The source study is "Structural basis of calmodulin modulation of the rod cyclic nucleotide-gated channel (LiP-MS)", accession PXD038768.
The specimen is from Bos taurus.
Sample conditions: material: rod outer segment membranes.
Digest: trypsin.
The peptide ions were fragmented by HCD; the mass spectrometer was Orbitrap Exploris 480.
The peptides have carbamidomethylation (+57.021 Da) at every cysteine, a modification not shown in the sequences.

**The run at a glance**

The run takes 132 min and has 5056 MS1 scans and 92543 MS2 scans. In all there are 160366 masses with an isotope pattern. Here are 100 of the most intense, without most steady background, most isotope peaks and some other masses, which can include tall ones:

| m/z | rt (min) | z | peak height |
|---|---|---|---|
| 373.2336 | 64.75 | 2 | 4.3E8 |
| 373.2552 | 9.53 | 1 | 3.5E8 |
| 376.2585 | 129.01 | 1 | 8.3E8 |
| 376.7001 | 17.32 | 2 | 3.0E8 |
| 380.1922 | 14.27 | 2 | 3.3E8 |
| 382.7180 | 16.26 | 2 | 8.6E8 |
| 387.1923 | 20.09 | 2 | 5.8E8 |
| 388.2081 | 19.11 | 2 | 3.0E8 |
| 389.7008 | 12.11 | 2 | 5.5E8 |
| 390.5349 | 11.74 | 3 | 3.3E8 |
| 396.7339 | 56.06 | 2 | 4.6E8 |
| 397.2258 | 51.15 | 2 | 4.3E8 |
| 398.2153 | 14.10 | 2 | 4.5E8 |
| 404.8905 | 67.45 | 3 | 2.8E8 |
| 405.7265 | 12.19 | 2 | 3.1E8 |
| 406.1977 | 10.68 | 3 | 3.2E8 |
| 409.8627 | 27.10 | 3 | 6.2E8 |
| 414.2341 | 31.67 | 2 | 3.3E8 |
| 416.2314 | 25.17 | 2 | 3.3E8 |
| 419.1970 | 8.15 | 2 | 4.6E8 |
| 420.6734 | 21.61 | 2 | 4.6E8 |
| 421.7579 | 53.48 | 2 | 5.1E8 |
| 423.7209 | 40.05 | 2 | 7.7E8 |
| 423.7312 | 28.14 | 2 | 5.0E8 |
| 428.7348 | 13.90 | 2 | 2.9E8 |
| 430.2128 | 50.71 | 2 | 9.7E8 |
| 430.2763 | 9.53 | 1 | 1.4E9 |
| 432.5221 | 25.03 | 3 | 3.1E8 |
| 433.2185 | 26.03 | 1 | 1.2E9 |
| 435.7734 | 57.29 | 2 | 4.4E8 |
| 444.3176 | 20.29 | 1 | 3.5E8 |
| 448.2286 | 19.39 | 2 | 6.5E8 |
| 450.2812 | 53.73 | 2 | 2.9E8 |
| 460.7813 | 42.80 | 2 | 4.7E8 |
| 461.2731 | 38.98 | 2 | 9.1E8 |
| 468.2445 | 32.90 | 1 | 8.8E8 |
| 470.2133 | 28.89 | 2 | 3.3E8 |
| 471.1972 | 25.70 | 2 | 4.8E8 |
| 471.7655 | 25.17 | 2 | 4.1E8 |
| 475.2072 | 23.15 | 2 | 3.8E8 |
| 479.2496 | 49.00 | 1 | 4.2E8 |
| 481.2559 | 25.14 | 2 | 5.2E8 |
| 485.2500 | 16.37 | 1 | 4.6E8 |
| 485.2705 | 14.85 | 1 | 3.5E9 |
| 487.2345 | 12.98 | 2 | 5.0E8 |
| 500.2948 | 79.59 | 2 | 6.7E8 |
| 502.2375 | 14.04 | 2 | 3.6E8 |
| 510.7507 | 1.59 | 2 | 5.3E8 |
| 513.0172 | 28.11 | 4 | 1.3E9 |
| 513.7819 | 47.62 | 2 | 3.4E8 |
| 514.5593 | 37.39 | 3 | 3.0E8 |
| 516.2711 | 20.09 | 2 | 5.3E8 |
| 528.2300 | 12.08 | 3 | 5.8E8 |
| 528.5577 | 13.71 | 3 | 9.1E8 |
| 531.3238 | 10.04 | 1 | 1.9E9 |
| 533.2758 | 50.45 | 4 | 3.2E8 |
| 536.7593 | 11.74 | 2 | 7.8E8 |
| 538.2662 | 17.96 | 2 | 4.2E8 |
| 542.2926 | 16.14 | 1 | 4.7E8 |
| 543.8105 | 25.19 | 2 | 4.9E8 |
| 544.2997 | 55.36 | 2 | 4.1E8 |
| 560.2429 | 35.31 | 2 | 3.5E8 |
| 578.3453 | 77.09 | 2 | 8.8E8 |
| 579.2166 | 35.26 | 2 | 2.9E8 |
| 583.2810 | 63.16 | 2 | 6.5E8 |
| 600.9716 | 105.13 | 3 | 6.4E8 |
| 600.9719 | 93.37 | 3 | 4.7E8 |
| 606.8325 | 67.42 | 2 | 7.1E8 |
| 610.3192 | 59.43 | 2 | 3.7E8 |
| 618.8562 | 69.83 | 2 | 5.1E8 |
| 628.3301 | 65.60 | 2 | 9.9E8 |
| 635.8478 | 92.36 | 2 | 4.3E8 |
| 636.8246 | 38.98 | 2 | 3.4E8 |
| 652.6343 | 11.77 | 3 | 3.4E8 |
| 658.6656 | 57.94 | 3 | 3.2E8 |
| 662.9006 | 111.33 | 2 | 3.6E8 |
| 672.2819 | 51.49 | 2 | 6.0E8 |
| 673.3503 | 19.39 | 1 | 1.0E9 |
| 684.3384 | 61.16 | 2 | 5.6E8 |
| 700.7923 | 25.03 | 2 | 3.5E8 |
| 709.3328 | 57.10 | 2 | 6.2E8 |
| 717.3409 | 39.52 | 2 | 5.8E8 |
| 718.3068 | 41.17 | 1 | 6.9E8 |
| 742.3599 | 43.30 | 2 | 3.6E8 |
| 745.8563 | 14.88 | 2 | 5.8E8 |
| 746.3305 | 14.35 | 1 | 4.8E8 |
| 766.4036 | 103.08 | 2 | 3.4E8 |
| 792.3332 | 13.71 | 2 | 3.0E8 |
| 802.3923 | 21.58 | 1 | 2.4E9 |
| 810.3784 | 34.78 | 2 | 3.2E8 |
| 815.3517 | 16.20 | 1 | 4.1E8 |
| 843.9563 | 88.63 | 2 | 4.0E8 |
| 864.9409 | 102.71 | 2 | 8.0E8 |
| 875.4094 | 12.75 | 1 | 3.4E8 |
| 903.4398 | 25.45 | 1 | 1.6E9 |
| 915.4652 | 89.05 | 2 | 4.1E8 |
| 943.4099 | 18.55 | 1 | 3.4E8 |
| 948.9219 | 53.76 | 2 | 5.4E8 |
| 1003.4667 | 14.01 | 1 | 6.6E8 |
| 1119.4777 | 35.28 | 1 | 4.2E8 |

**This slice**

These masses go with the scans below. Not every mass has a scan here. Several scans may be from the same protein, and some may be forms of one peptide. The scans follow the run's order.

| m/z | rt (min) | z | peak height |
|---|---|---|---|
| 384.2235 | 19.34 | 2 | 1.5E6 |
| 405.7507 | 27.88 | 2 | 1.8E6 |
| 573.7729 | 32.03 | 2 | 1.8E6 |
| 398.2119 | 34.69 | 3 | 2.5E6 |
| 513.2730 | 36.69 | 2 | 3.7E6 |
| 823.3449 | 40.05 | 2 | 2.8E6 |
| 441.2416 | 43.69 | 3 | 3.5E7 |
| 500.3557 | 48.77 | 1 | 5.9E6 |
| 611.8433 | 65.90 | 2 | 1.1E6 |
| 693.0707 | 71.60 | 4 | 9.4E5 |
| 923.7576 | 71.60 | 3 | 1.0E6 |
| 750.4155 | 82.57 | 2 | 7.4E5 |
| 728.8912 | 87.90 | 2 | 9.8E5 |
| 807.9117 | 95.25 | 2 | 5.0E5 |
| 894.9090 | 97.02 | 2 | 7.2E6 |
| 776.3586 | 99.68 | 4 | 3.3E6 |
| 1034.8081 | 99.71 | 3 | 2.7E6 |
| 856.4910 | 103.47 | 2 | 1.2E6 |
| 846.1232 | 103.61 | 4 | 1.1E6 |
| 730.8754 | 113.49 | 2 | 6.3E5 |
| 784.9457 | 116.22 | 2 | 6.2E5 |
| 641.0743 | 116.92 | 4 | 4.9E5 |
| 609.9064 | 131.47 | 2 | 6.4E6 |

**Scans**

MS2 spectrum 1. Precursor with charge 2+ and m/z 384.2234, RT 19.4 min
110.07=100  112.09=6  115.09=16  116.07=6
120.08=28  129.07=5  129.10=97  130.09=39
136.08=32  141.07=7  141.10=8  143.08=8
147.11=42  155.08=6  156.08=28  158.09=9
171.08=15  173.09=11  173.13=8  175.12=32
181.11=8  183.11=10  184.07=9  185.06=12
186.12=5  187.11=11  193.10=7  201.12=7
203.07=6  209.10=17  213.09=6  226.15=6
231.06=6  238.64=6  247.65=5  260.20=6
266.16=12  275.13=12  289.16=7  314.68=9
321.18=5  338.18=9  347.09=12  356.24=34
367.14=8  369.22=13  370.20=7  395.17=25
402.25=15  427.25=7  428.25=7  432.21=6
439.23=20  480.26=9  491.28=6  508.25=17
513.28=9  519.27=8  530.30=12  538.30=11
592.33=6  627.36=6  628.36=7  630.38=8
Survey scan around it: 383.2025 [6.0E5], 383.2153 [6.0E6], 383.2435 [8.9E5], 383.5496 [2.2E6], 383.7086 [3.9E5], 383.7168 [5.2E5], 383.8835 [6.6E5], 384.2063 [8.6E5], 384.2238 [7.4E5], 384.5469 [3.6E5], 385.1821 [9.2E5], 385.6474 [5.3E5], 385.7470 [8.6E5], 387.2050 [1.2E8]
Peptide call: HAGEILK (98%)
Assigned peaks:
mz,ion
110.07,immonium H
129.10,y1-H2O
130.09,y1-NH3
147.11,y1
181.11,a2
209.10,b2
260.20,y2
395.17,b4
480.26,a5
508.25,b5
630.38,y6

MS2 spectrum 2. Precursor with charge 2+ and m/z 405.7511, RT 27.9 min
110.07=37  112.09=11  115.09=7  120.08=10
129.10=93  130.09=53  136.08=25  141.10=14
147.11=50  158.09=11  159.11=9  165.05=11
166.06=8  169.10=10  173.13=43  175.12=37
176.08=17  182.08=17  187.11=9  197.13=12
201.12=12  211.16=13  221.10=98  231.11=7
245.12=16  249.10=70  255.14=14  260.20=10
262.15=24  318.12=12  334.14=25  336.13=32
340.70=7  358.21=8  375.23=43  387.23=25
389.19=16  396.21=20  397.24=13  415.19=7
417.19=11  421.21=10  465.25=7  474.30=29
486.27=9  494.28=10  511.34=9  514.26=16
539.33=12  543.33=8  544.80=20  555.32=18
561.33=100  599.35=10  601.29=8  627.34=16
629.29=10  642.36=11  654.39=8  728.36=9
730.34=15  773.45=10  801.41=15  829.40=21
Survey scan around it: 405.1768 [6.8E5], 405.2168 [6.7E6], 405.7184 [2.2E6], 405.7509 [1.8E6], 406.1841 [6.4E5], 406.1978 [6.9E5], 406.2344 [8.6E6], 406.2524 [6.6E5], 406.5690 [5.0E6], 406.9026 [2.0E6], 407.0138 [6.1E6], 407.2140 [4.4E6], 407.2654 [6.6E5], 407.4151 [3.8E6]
Peptide call: RVPSVPR (75%)
Assigned peaks:
mz,ion
112.09,immonium R-NH3
158.09,y1-NH3
175.12,y1
255.14,y2-NH3
397.24,p-NH3++
511.34,a5
539.33,b5
555.32,y5
654.39,y6

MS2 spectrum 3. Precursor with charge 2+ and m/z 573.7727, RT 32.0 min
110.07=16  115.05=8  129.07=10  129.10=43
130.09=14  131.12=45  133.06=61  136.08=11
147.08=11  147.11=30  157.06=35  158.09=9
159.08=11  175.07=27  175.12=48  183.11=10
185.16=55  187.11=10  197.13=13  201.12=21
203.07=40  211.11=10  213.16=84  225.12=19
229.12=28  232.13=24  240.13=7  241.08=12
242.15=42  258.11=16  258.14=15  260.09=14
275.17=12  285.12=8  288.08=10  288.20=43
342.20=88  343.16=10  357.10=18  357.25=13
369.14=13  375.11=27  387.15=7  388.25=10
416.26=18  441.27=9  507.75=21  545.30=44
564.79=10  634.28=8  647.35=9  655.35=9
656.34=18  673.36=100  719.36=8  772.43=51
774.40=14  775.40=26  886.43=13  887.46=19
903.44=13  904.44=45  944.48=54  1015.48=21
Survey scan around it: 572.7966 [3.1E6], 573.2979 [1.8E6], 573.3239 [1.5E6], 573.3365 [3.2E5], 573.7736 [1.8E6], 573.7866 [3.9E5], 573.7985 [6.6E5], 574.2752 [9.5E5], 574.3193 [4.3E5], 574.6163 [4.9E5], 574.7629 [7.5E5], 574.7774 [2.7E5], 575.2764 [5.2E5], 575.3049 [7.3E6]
Peptide call: SDGDVQEQLR (99%)
Assigned peaks:
mz,ion
158.09,y1-NH3
175.07,a2
175.12,y1
203.07,b2
260.09,b3
288.08,internal DGD
288.20,y2
343.16,internal DVQ
357.10,b4-H2O
375.11,b4
387.15,internal DGDV
416.26,y3
545.30,y4
655.35,y5-H2O
656.34,y5-NH3
673.36,y5
772.43,y6
887.46,y7
944.48,y8

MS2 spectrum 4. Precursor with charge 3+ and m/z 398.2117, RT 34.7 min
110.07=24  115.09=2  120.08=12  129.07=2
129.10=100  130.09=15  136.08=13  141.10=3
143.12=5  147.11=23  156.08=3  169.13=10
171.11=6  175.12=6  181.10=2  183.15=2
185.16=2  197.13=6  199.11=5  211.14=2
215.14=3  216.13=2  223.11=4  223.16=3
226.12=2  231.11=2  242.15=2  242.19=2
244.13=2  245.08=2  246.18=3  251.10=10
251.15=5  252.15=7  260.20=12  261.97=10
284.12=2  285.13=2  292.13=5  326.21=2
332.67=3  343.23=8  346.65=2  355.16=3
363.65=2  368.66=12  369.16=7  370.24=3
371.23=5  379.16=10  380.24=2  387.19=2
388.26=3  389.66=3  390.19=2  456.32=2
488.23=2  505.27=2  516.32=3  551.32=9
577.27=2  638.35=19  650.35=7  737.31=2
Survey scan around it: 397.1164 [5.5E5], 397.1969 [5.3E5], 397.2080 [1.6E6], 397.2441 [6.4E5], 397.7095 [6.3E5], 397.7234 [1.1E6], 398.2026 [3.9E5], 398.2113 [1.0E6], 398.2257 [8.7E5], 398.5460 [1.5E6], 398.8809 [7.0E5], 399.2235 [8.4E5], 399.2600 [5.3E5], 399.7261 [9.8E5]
Peptide call: NNHFSHLPVK (55%); alternatively KLTEM(ox)EGQLK (10%)
More than one sequence is compatible with the scan.
Assigned peaks for the first candidate:
mz,ion
110.07,immonium H
120.08,immonium F
129.10,y1-H2O
130.09,y1-NH3
147.11,y1
246.18,y2
326.21,y3-NH3
343.23,y3
369.16,b6++
456.32,y4
737.31,b6

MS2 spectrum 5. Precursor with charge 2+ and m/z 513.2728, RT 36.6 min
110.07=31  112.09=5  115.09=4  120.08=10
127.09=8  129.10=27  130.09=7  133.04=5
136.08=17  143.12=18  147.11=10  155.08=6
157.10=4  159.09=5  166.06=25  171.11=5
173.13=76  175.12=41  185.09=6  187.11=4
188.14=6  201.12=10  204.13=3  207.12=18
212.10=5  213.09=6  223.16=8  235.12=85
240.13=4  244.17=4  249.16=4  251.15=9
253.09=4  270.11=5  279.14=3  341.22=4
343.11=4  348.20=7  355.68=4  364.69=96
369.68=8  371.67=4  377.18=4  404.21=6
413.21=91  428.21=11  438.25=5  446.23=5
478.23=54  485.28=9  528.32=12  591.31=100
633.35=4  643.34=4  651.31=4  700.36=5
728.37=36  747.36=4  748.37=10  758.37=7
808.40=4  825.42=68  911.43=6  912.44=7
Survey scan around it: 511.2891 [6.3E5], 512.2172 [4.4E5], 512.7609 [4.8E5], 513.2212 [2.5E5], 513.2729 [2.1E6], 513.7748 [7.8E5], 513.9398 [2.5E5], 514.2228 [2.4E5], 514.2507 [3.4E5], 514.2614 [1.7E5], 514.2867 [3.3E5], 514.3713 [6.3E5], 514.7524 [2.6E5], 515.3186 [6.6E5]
Peptide call: SIPHITSDR (90%)
Assigned peaks:
mz,ion
110.07,immonium H
112.09,immonium R-NH3
173.13,a2
175.12,y1
201.12,b2
207.12,internal PH-CO
223.16,internal HI-CO
235.12,internal PH
251.15,internal HI
348.20,internal IPH
355.68,y6-H2O++
364.69,y6++
377.18,y3
404.21,y7-H2O++
413.21,y7++
478.23,y4
591.31,y5
651.31,internal PHITSD
728.37,y6
808.40,y7-NH3
825.42,y7

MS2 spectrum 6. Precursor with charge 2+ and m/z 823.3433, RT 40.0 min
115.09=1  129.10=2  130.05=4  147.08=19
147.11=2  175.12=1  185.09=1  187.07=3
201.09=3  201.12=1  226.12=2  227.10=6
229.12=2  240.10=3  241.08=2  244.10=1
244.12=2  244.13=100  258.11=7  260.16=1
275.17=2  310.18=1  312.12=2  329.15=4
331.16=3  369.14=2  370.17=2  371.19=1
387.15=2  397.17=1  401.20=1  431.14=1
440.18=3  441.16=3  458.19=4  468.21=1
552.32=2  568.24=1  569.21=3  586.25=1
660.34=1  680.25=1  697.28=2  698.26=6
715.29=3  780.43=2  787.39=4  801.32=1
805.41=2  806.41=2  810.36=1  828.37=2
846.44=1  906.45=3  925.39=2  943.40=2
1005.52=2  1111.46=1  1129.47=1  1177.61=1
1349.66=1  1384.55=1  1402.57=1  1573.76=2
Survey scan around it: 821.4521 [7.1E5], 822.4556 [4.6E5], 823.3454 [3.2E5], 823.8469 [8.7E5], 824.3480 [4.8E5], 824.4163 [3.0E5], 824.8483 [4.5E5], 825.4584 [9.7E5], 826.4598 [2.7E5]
Peptide call: QEAEQELDGEEGSPQ (99%)
Assigned peaks:
mz,ion
130.05,y1-NH3
147.08,y1
185.09,internal SP
187.07,internal GE
201.09,internal EA
201.12,internal LD-CO
226.12,y2-H2O
227.10,y2-NH3
229.12,internal LD
240.10,b2-H2O
241.08,b2-NH3
244.13,y2
258.11,b2
312.12,b3-NH3
329.15,b3
331.16,y3
369.14,internal EQE-H2O
370.17,y4-H2O
371.19,internal QEL
387.15,internal EQE
431.14,internal DGEE
440.18,b4-H2O
441.16,b4-NH3
458.19,b4
568.24,b5-H2O
569.21,b5-NH3
586.25,b5
697.28,b6-H2O
698.26,b6-NH3
715.29,b6
810.36,b7-H2O
828.37,b7
925.39,b8-H2O
943.40,b8
1111.46,b10-H2O
1129.47,b10
1384.55,b13-H2O
1402.57,b13

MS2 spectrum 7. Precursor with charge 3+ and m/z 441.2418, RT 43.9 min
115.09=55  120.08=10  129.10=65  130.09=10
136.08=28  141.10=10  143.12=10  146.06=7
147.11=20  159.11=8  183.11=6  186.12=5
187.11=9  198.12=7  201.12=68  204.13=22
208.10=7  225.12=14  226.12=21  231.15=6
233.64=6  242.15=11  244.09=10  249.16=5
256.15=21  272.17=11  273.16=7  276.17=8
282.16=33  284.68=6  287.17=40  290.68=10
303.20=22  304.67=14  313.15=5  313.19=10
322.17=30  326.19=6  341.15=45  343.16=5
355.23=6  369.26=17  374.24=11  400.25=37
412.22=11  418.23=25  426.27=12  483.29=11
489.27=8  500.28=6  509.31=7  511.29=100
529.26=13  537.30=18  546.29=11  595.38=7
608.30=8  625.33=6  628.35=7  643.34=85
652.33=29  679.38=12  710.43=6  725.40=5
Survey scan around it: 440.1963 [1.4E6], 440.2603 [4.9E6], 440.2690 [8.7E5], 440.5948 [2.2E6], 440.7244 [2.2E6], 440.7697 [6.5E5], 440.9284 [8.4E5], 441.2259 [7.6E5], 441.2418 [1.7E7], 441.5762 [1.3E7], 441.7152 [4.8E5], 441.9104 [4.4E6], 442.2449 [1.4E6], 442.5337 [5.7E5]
Peptide call: unassigned

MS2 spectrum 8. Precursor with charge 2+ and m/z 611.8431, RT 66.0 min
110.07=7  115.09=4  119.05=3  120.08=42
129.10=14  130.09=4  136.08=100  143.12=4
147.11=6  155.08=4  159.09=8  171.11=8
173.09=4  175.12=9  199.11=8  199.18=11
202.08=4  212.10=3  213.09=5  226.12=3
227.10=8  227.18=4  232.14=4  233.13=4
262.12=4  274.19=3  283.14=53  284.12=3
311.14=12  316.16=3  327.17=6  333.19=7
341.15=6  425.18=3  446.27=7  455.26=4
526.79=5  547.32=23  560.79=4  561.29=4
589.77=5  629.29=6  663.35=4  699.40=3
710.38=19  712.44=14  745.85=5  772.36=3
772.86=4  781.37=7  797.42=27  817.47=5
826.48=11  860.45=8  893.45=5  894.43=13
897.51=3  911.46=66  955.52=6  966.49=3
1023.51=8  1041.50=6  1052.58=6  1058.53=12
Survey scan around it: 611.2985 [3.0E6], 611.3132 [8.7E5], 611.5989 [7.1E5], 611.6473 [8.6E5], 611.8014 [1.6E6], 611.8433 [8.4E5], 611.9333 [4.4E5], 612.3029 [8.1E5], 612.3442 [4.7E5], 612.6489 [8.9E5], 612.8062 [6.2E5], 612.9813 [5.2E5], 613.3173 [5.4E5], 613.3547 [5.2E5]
Peptide call: VAPENPIVEVR (85%)
Assigned peaks:
mz,ion
143.12,a2
171.11,b2
175.12,y1
274.19,y2
526.79,y9++
712.44,y6
826.48,y7
955.52,y8
1052.58,y9

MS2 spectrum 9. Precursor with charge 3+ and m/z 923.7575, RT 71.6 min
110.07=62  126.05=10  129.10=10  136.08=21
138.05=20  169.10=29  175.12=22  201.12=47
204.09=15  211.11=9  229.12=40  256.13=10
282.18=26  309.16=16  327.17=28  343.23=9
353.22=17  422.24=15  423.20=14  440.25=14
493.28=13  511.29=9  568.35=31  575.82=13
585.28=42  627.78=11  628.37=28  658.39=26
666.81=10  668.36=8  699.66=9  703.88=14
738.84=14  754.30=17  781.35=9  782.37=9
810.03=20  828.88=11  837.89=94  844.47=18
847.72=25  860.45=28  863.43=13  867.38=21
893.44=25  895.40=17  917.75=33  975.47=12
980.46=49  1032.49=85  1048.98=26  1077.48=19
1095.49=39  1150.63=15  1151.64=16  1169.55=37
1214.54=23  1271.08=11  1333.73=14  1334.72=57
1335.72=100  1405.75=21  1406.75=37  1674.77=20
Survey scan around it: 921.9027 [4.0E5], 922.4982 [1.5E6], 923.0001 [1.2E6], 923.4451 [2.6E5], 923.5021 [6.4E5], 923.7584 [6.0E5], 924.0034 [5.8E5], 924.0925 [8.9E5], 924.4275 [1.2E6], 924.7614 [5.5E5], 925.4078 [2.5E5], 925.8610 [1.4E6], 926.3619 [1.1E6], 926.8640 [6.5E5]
Peptide call: EVISDEHGIDPTGSYHGDSDLQLER (99%)
Assigned peaks:
mz,ion
110.07,immonium H
136.08,immonium Y
175.12,y1
201.12,a2
211.11,b2-H2O
229.12,b2
256.13,internal PTG
423.20,internal HGID
585.28,y10++
658.39,y5
666.81,y11++
738.84,y13++
810.03,y22+++
828.88,y15-H2O++
837.89,y15++
847.72,y23+++
860.45,y7
867.38,b8
895.40,y16++
917.75,p-H2O+++
975.47,y8
1032.49,y9
1048.98,y19++
1077.48,b10-H2O
1095.49,b10
1169.55,y10
1214.54,y22++
1271.08,y23++
1674.77,y15

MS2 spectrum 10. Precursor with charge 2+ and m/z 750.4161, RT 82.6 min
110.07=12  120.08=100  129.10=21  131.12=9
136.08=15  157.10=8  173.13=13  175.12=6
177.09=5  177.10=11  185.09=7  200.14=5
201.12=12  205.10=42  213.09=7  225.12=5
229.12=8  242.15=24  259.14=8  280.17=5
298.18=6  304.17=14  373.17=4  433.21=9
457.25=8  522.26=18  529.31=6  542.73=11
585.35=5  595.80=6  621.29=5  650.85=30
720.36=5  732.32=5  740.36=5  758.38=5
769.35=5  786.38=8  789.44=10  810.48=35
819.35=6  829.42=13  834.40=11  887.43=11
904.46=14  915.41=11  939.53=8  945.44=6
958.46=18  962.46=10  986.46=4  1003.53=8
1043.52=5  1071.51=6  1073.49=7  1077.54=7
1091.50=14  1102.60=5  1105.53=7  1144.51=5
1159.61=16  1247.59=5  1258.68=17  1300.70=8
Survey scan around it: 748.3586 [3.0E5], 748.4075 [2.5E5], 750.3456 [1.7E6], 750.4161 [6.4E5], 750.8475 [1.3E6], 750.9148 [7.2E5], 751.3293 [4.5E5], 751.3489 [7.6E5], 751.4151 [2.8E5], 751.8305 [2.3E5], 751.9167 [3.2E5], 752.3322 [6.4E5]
Peptide call: IQVGYEPLAPTVGR (99%)
Assigned peaks:
mz,ion
136.08,immonium Y
175.12,y1
225.12,b2-NH3
242.15,b2
529.31,y5
810.48,y8
939.53,y9
1159.61,y11
1258.68,y12

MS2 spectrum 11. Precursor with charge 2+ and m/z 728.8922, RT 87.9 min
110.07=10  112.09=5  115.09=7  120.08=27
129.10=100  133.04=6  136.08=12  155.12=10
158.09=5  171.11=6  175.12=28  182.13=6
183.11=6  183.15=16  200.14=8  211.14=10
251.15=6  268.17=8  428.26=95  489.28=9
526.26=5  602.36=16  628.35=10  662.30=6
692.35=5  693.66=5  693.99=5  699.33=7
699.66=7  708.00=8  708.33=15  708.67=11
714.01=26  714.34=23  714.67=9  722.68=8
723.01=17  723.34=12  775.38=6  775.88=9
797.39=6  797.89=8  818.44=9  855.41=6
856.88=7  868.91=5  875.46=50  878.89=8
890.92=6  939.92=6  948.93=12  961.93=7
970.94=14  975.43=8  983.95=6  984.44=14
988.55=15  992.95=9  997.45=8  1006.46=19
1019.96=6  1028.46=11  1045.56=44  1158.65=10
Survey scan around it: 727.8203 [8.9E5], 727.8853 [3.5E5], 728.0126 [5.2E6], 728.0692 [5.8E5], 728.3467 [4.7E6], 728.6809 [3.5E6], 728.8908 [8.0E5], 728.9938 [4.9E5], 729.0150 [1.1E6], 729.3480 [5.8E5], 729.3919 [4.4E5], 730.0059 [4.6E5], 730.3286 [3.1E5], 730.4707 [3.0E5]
Peptide call: GGSPLGLGTDIGGSIR (99%)
Assigned peaks:
mz,ion
112.09,immonium R-NH3
158.09,y1-NH3
175.12,y1
268.17,internal PLG
489.28,y5
602.36,y6
628.35,y13++
818.44,y8
875.46,y9
988.55,y10
1045.56,y11
1158.65,y12

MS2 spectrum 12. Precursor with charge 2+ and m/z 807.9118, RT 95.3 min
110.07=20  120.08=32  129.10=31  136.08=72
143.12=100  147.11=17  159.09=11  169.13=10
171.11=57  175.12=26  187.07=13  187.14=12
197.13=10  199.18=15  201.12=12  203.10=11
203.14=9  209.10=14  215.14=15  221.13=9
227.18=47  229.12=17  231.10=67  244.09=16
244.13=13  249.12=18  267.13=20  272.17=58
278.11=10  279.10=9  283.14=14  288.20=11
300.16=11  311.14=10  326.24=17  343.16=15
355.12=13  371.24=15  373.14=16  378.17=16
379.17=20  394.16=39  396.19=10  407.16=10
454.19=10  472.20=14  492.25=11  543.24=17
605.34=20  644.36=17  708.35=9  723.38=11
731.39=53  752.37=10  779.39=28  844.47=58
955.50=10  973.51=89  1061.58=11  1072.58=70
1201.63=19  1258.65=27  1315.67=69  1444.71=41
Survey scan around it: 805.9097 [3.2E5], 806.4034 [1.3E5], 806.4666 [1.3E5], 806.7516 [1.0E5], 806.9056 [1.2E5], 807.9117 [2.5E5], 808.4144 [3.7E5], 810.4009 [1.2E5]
Peptide call: AVEGGEVELSCLVPR (99%)
Assigned peaks:
mz,ion
143.12,a2
169.13,internal VP-CO
171.11,b2
175.12,y1
187.07,internal EG
197.13,internal VP
201.12,internal LS
229.12,internal VE
244.09,internal EGG
272.17,y2
300.16,b3
343.16,internal VEGG
371.24,y3
373.14,internal EGGE
396.19,b5-H2O
543.24,b6
644.36,y5
731.39,y6
844.47,y7
955.50,y8-H2O
973.51,y8
1072.58,y9
1201.63,y10
1258.65,y11
1315.67,y12
1444.71,y13

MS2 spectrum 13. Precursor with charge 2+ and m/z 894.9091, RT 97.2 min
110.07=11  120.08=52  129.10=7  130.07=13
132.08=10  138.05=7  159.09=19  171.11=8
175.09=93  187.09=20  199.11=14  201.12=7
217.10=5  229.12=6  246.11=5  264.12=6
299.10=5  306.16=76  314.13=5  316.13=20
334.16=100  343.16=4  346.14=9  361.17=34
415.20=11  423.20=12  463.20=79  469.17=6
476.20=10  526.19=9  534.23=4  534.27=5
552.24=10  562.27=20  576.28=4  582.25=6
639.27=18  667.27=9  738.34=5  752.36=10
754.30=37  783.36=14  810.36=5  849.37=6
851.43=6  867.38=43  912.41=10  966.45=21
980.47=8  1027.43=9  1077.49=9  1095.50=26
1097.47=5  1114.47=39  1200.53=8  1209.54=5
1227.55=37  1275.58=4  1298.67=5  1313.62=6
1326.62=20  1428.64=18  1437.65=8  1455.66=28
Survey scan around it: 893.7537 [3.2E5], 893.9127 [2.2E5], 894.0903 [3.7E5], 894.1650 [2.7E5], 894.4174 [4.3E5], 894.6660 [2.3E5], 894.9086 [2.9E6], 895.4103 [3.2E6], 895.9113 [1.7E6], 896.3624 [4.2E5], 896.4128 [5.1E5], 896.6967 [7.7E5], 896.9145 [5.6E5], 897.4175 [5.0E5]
Peptide call: FWEVISDEHGIDPTGS (99%)
Assigned peaks:
mz,ion
110.07,immonium H
120.08,immonium F
159.09,immonium W
171.11,internal GI
199.11,internal PT
201.12,internal IS
229.12,internal EV
246.11,y3-H2O
264.12,y3
306.16,a2
314.13,internal DPT
316.13,internal WE
334.16,b2
343.16,y4-H2O
361.17,y4
415.20,internal WEV
423.20,internal HGID
463.20,b3
469.17,internal SDEH
476.20,y5
534.27,a4
562.27,b4
783.36,y8
912.41,y9
1027.43,y10
1114.47,y11
1200.53,b10
1209.54,y12-H2O
1227.55,y12
1313.62,b11
1326.62,y13
1428.64,b12
1437.65,y14-H2O
1455.66,y14

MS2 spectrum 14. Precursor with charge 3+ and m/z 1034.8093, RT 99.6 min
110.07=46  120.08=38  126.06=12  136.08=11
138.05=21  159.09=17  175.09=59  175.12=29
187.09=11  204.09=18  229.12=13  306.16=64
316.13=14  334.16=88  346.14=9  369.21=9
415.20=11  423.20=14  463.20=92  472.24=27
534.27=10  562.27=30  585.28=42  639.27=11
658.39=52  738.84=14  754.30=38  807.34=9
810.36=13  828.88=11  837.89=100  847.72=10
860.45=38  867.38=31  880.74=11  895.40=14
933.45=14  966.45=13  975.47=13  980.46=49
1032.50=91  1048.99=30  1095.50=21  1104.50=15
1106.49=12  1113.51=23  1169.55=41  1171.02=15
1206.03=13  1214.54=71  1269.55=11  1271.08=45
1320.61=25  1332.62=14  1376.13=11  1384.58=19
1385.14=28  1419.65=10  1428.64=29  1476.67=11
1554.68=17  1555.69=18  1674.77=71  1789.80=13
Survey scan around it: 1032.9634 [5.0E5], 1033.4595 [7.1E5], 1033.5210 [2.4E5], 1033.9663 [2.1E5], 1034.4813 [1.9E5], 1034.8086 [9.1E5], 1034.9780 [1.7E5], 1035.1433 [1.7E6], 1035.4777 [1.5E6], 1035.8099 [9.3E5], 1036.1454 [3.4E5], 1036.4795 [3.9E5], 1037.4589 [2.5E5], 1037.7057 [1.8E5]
Relative to scan 9, this peptide measures about 333.16 Da heavier. Shared peaks include scan 9's y10++, y13++, y15, y15++, y16++, y19++, y22++ and y23++. Shifted by that mass: scan 9's b2 to 562.27 (b4 here), b10 to 1428.64 (b12 here).
Peptide call: FWEVISDEHGIDPTGSYHGDSDLQLER (99%)
Assigned peaks:
mz,ion
110.07,immonium H
120.08,immonium F
136.08,immonium Y
159.09,immonium W
175.12,y1
229.12,internal EV
306.16,a2
316.13,internal WE
334.16,b2
415.20,internal WEV
423.20,internal HGID
463.20,b3
534.27,a4
562.27,b4
585.28,y10++
658.39,y5
738.84,y13++
828.88,y15-H2O++
837.89,y15++
860.45,y7
880.74,y24+++
895.40,y16++
975.47,y8
980.46,y18++
1032.50,y9
1048.99,y19++
1104.50,y20-H2O++
1113.51,y20++
1169.55,y10
1171.02,y21++
1206.03,y22-NH3++
1214.54,y22++
1271.08,y23++
1320.61,y24++
1332.62,y11
1376.13,y25-H2O++
1385.14,y25++
1419.65,y12
1428.64,b12
1476.67,y13
1674.77,y15
1789.80,y16

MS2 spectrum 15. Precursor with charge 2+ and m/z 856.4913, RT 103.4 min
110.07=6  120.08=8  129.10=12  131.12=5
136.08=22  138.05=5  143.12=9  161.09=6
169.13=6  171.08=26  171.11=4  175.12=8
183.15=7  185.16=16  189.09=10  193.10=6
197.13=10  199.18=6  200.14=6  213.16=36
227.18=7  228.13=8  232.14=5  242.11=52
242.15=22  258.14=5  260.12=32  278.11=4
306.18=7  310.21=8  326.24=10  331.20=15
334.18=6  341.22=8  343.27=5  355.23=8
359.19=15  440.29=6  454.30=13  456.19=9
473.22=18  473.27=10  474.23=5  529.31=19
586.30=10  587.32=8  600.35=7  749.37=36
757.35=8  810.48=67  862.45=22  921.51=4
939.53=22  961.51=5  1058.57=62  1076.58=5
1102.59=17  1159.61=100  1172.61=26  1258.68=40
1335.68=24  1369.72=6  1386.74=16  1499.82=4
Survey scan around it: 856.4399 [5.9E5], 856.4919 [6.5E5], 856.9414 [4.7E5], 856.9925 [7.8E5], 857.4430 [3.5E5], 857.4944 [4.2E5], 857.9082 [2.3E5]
Relative to scan 10, this peptide measures about 212.15 Da heavier. Shared peaks include that scan's y1, y5, y8, y9, y11 and y12. Shifted by that mass: that scan's b2 to 454.30 (b4 here).
Peptide call: VLIQVGYEPLAPTVGR (99%)
Assigned peaks:
mz,ion
136.08,immonium Y
175.12,y1
185.16,a2
199.18,internal LI-CO
200.14,internal QV-CO
213.16,b2
227.18,internal LI
228.13,internal QV
232.14,y2
242.15,internal IQ
258.14,internal TVG
326.24,b3
341.22,internal IQV
355.23,internal LIQ
454.30,b4
529.31,y5
600.35,y6
810.48,y8
921.51,y9-H2O
939.53,y9
1102.59,y10
1159.61,y11
1258.68,y12
1369.72,y13-NH3
1386.74,y13
1499.82,y14

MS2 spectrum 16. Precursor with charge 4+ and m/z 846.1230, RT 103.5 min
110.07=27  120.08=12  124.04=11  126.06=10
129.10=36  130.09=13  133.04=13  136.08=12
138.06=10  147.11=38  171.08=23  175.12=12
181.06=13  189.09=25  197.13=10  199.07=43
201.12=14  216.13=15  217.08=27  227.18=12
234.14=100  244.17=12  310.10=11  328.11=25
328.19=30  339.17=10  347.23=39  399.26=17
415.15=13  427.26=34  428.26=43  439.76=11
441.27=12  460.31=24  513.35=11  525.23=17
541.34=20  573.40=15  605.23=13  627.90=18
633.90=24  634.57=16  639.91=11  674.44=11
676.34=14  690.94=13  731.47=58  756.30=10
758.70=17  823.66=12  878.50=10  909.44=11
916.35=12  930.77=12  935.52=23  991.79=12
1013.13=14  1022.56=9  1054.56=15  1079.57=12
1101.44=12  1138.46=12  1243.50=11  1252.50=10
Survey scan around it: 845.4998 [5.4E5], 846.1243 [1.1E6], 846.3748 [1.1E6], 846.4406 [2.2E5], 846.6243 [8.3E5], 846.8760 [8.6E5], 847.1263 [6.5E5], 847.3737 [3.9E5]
Peptide call: ESESCDCLQGFQLTHSLGGGTGSGM(ox)GTLLISK with a calcium ion in place of two protons (+37.947 Da); the site is not settled (40%)
Assigned peaks:
mz,ion
110.07,immonium H
120.08,immonium F
129.10,y1-H2O
130.09,y1-NH3
133.04,immonium C(cam)
147.11,y1
189.09,a2
199.07,b2-H2O
201.12,internal SL
216.13,y2-H2O
217.08,b2
227.18,internal LL
234.14,y2
328.11,b3-H2O
347.23,y3
415.15,b4-H2O
439.76,y8++
460.31,y4
573.40,y5
674.44,y6
676.34,y15++
731.47,y7
878.50,y8
935.52,y9
1022.56,y10
1079.57,y11
1101.44,b20++
1243.50,b24-H2O++
1252.50,b24++

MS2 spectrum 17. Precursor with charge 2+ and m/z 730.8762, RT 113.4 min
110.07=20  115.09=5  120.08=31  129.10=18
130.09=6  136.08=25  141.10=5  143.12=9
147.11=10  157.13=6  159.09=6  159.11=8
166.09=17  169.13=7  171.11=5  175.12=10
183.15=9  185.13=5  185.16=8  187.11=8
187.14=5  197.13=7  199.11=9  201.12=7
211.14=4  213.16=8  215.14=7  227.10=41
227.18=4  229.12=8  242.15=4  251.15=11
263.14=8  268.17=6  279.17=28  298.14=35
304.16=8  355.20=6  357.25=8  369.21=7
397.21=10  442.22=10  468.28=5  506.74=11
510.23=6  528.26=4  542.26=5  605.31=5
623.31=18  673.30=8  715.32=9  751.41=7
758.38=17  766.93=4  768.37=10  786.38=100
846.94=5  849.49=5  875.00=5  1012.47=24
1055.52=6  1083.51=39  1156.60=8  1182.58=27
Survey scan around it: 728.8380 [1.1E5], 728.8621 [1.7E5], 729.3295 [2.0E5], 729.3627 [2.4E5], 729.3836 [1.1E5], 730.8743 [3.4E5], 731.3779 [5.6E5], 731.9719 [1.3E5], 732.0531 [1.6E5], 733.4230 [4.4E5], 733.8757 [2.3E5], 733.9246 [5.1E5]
Peptide call: LHSGDLYPEAVLF (99%)
Assigned peaks:
mz,ion
110.07,immonium H
120.08,immonium F
136.08,immonium Y
143.12,internal AV-CO
166.09,y1
171.11,internal AV
185.16,internal VL-CO
199.11,internal PE-CO
201.12,internal DL-CO
213.16,internal VL
227.10,internal PE
229.12,internal DL
251.15,b2
279.17,y2
298.14,internal PEA
397.21,internal PEAV
442.22,b8++
506.74,b9++
510.23,b5
542.26,b10++
605.31,b6-H2O
623.31,b6
758.38,a7
768.37,b7-H2O
786.38,b7
1012.47,b9
1055.52,a10
1083.51,b10
1182.58,b11

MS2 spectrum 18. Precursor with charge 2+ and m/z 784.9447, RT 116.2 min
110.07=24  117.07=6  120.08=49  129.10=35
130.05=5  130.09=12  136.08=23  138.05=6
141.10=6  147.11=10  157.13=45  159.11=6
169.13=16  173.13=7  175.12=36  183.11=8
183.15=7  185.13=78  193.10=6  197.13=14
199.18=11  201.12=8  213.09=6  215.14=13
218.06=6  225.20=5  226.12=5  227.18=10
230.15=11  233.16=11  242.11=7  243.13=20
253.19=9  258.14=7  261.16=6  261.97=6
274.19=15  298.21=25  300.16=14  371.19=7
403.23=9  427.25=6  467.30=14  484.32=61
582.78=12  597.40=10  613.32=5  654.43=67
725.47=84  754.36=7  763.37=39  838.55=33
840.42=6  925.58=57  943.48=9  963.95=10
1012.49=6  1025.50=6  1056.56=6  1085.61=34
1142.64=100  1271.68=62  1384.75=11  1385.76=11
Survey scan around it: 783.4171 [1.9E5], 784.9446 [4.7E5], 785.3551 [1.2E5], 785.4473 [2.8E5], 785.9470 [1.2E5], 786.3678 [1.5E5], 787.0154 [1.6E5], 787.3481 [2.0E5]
Peptide call: ALLEGCSLAGLPLVR (99%)
Assigned peaks:
mz,ion
157.13,a2
173.13,internal SL-CO
175.12,y1
183.11,internal SL-H2O
185.13,b2
199.18,internal LL-CO
201.12,internal SL
215.14,internal LE-CO
218.06,internal GC
227.18,internal LL
243.13,internal LE
274.19,y2
298.21,b3
300.16,internal LEG
427.25,b4
467.30,y4-NH3
484.32,y4
597.40,y5
654.43,y6
725.47,y7
838.55,y8
925.58,y9
1085.61,y10
1142.64,y11
1271.68,y12
1384.75,y13
1385.76,y13 13C

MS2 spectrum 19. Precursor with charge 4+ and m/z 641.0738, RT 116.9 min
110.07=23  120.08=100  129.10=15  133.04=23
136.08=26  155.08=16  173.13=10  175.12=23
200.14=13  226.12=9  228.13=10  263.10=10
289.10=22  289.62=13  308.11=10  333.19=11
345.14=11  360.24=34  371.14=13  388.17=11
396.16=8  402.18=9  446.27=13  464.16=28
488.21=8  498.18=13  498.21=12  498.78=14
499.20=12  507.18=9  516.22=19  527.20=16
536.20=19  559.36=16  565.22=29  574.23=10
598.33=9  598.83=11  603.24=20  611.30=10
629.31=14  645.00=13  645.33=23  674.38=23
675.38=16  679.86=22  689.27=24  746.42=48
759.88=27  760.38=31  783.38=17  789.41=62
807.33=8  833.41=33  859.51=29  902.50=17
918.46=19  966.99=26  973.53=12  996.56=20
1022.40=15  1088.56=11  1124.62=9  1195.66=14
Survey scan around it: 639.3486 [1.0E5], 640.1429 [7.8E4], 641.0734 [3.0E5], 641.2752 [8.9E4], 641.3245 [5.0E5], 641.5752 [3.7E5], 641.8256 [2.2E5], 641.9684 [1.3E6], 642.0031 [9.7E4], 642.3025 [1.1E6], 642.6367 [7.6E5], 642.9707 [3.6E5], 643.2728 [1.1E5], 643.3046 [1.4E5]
Peptide call: QVCQLPGLFCYAQHIASIDGKR (99%)
Assigned peaks:
mz,ion
110.07,immonium H
120.08,immonium F
133.04,immonium C(cam)
136.08,immonium Y
155.08,internal PG
175.12,y1
200.14,a2
228.13,b2
289.10,internal CQ
308.11,internal FC
360.24,y3
371.14,b3-NH3
388.17,b3
402.18,internal CQL
498.21,b4-H2O
498.78,y9++
499.20,b4-NH3
516.22,b4
598.33,y11++
598.83,y11++ 13C
611.30,b5-H2O
629.31,b5
645.00,y17+++
645.33,y17+++ 13C
675.38,y6
679.86,y12++
746.42,y7
759.88,y13++
760.38,y13++ 13C
783.38,b7
833.41,y14++
859.51,y8
918.46,y16++
966.99,y17++
996.56,y9
1124.62,y10
1195.66,y11

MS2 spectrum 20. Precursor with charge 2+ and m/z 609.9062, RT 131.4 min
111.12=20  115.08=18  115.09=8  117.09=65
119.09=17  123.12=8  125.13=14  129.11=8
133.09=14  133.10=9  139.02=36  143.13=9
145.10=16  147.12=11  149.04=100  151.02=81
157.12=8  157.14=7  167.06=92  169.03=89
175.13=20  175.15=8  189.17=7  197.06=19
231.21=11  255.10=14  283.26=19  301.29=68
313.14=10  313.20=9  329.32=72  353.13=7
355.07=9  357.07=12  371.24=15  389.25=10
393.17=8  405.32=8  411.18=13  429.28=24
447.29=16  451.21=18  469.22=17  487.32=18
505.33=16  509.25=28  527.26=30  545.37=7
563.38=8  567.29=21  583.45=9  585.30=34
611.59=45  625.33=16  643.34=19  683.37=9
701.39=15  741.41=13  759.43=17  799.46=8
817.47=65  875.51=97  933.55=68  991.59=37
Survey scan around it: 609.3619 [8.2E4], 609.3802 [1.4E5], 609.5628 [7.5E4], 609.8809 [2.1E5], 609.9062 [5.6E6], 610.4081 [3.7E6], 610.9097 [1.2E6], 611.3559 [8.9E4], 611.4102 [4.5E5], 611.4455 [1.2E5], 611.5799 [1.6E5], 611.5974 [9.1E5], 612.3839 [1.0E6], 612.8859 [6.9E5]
Peptide call: unassigned

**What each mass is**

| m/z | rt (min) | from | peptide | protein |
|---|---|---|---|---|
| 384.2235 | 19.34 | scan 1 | HAGEILK | SLITRK2 |
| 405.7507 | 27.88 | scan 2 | RVPSVPR (uncertain) | SLITRK2, if the peptide is right |
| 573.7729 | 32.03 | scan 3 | SDGDVQEQLR | MXRA7 |
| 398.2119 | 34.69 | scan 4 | NNHFSHLPVK (uncertain) | SLITRK2, if the peptide is right |
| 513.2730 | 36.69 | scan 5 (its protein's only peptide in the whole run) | SIPHITSDR | CRMP1 (rests on one peptide) |
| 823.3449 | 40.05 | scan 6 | QEAEQELDGEEGSPQ | MXRA7 |
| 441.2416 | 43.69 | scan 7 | unlabelled | - |
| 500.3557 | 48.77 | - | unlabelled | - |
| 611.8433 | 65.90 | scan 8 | VAPENPIVEVR | CADM4 |
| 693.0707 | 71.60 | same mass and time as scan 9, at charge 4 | EVISDEHGIDPTGSYHGDSDLQLER | TUBB2B |
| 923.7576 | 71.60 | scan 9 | EVISDEHGIDPTGSYHGDSDLQLER | TUBB2B |
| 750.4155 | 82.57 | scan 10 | IQVGYEPLAPTVGR | MTCH2 |
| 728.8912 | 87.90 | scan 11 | GGSPLGLGTDIGGSIR | FAAH |
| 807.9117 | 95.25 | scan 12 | AVEGGEVELSCLVPR | CADM4 |
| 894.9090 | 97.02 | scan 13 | FWEVISDEHGIDPTGS | TUBB2B |
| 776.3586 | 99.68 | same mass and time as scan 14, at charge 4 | FWEVISDEHGIDPTGSYHGDSDLQLER | TUBB2B |
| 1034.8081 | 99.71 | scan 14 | FWEVISDEHGIDPTGSYHGDSDLQLER | TUBB2B |
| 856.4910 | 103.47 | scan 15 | VLIQVGYEPLAPTVGR | MTCH2 |
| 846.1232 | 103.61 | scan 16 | ESESCDCLQGFQLTHSLGGGTGSGM(ox)GTLLISK with a calcium ion in place of two protons (+37.947 Da); the site is not settled (only a guess) | TUBB2B, if the peptide is right |
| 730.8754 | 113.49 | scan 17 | LHSGDLYPEAVLF | FAAH |
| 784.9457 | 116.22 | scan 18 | ALLEGCSLAGLPLVR | IQSEC3 |
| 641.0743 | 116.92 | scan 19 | QVCQLPGLFCYAQHIASIDGKR | MTCH2 |
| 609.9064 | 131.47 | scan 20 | unlabelled | - |

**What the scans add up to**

- Scans 3 and 6: 2 peptides of Matrix-remodeling-associated protein 7 helical domain-containing protein (MXRA7, A0A3Q1MG99). These scans cover residues 97-111 and 175-184 of its 188 residues.
- Scans 8 and 12: 2 peptides of Cell adhesion molecule 4 (CADM4, F1N646). These scans cover residues 119-129 and 132-146 of its 385 residues.
- Scans 9, 13 and 14: 3 peptides of Tubulin beta-2B chain (TUBB2B, Q6B856). These scans cover residues 20-46 of its 445 residues. Scan 16 may belong here too.
- Scans 10, 15 and 19: 3 peptides of Mitochondrial carrier homolog 2 (MTCH2, Q9N285). These scans cover residues 26-41 and 47-68 of its 303 residues.
- Scans 11 and 17: 2 peptides of Fatty-acid amide hydrolase 1 (FAAH, A0A3Q1NLX2). These scans cover residues 86-98 and 228-243 of its 532 residues.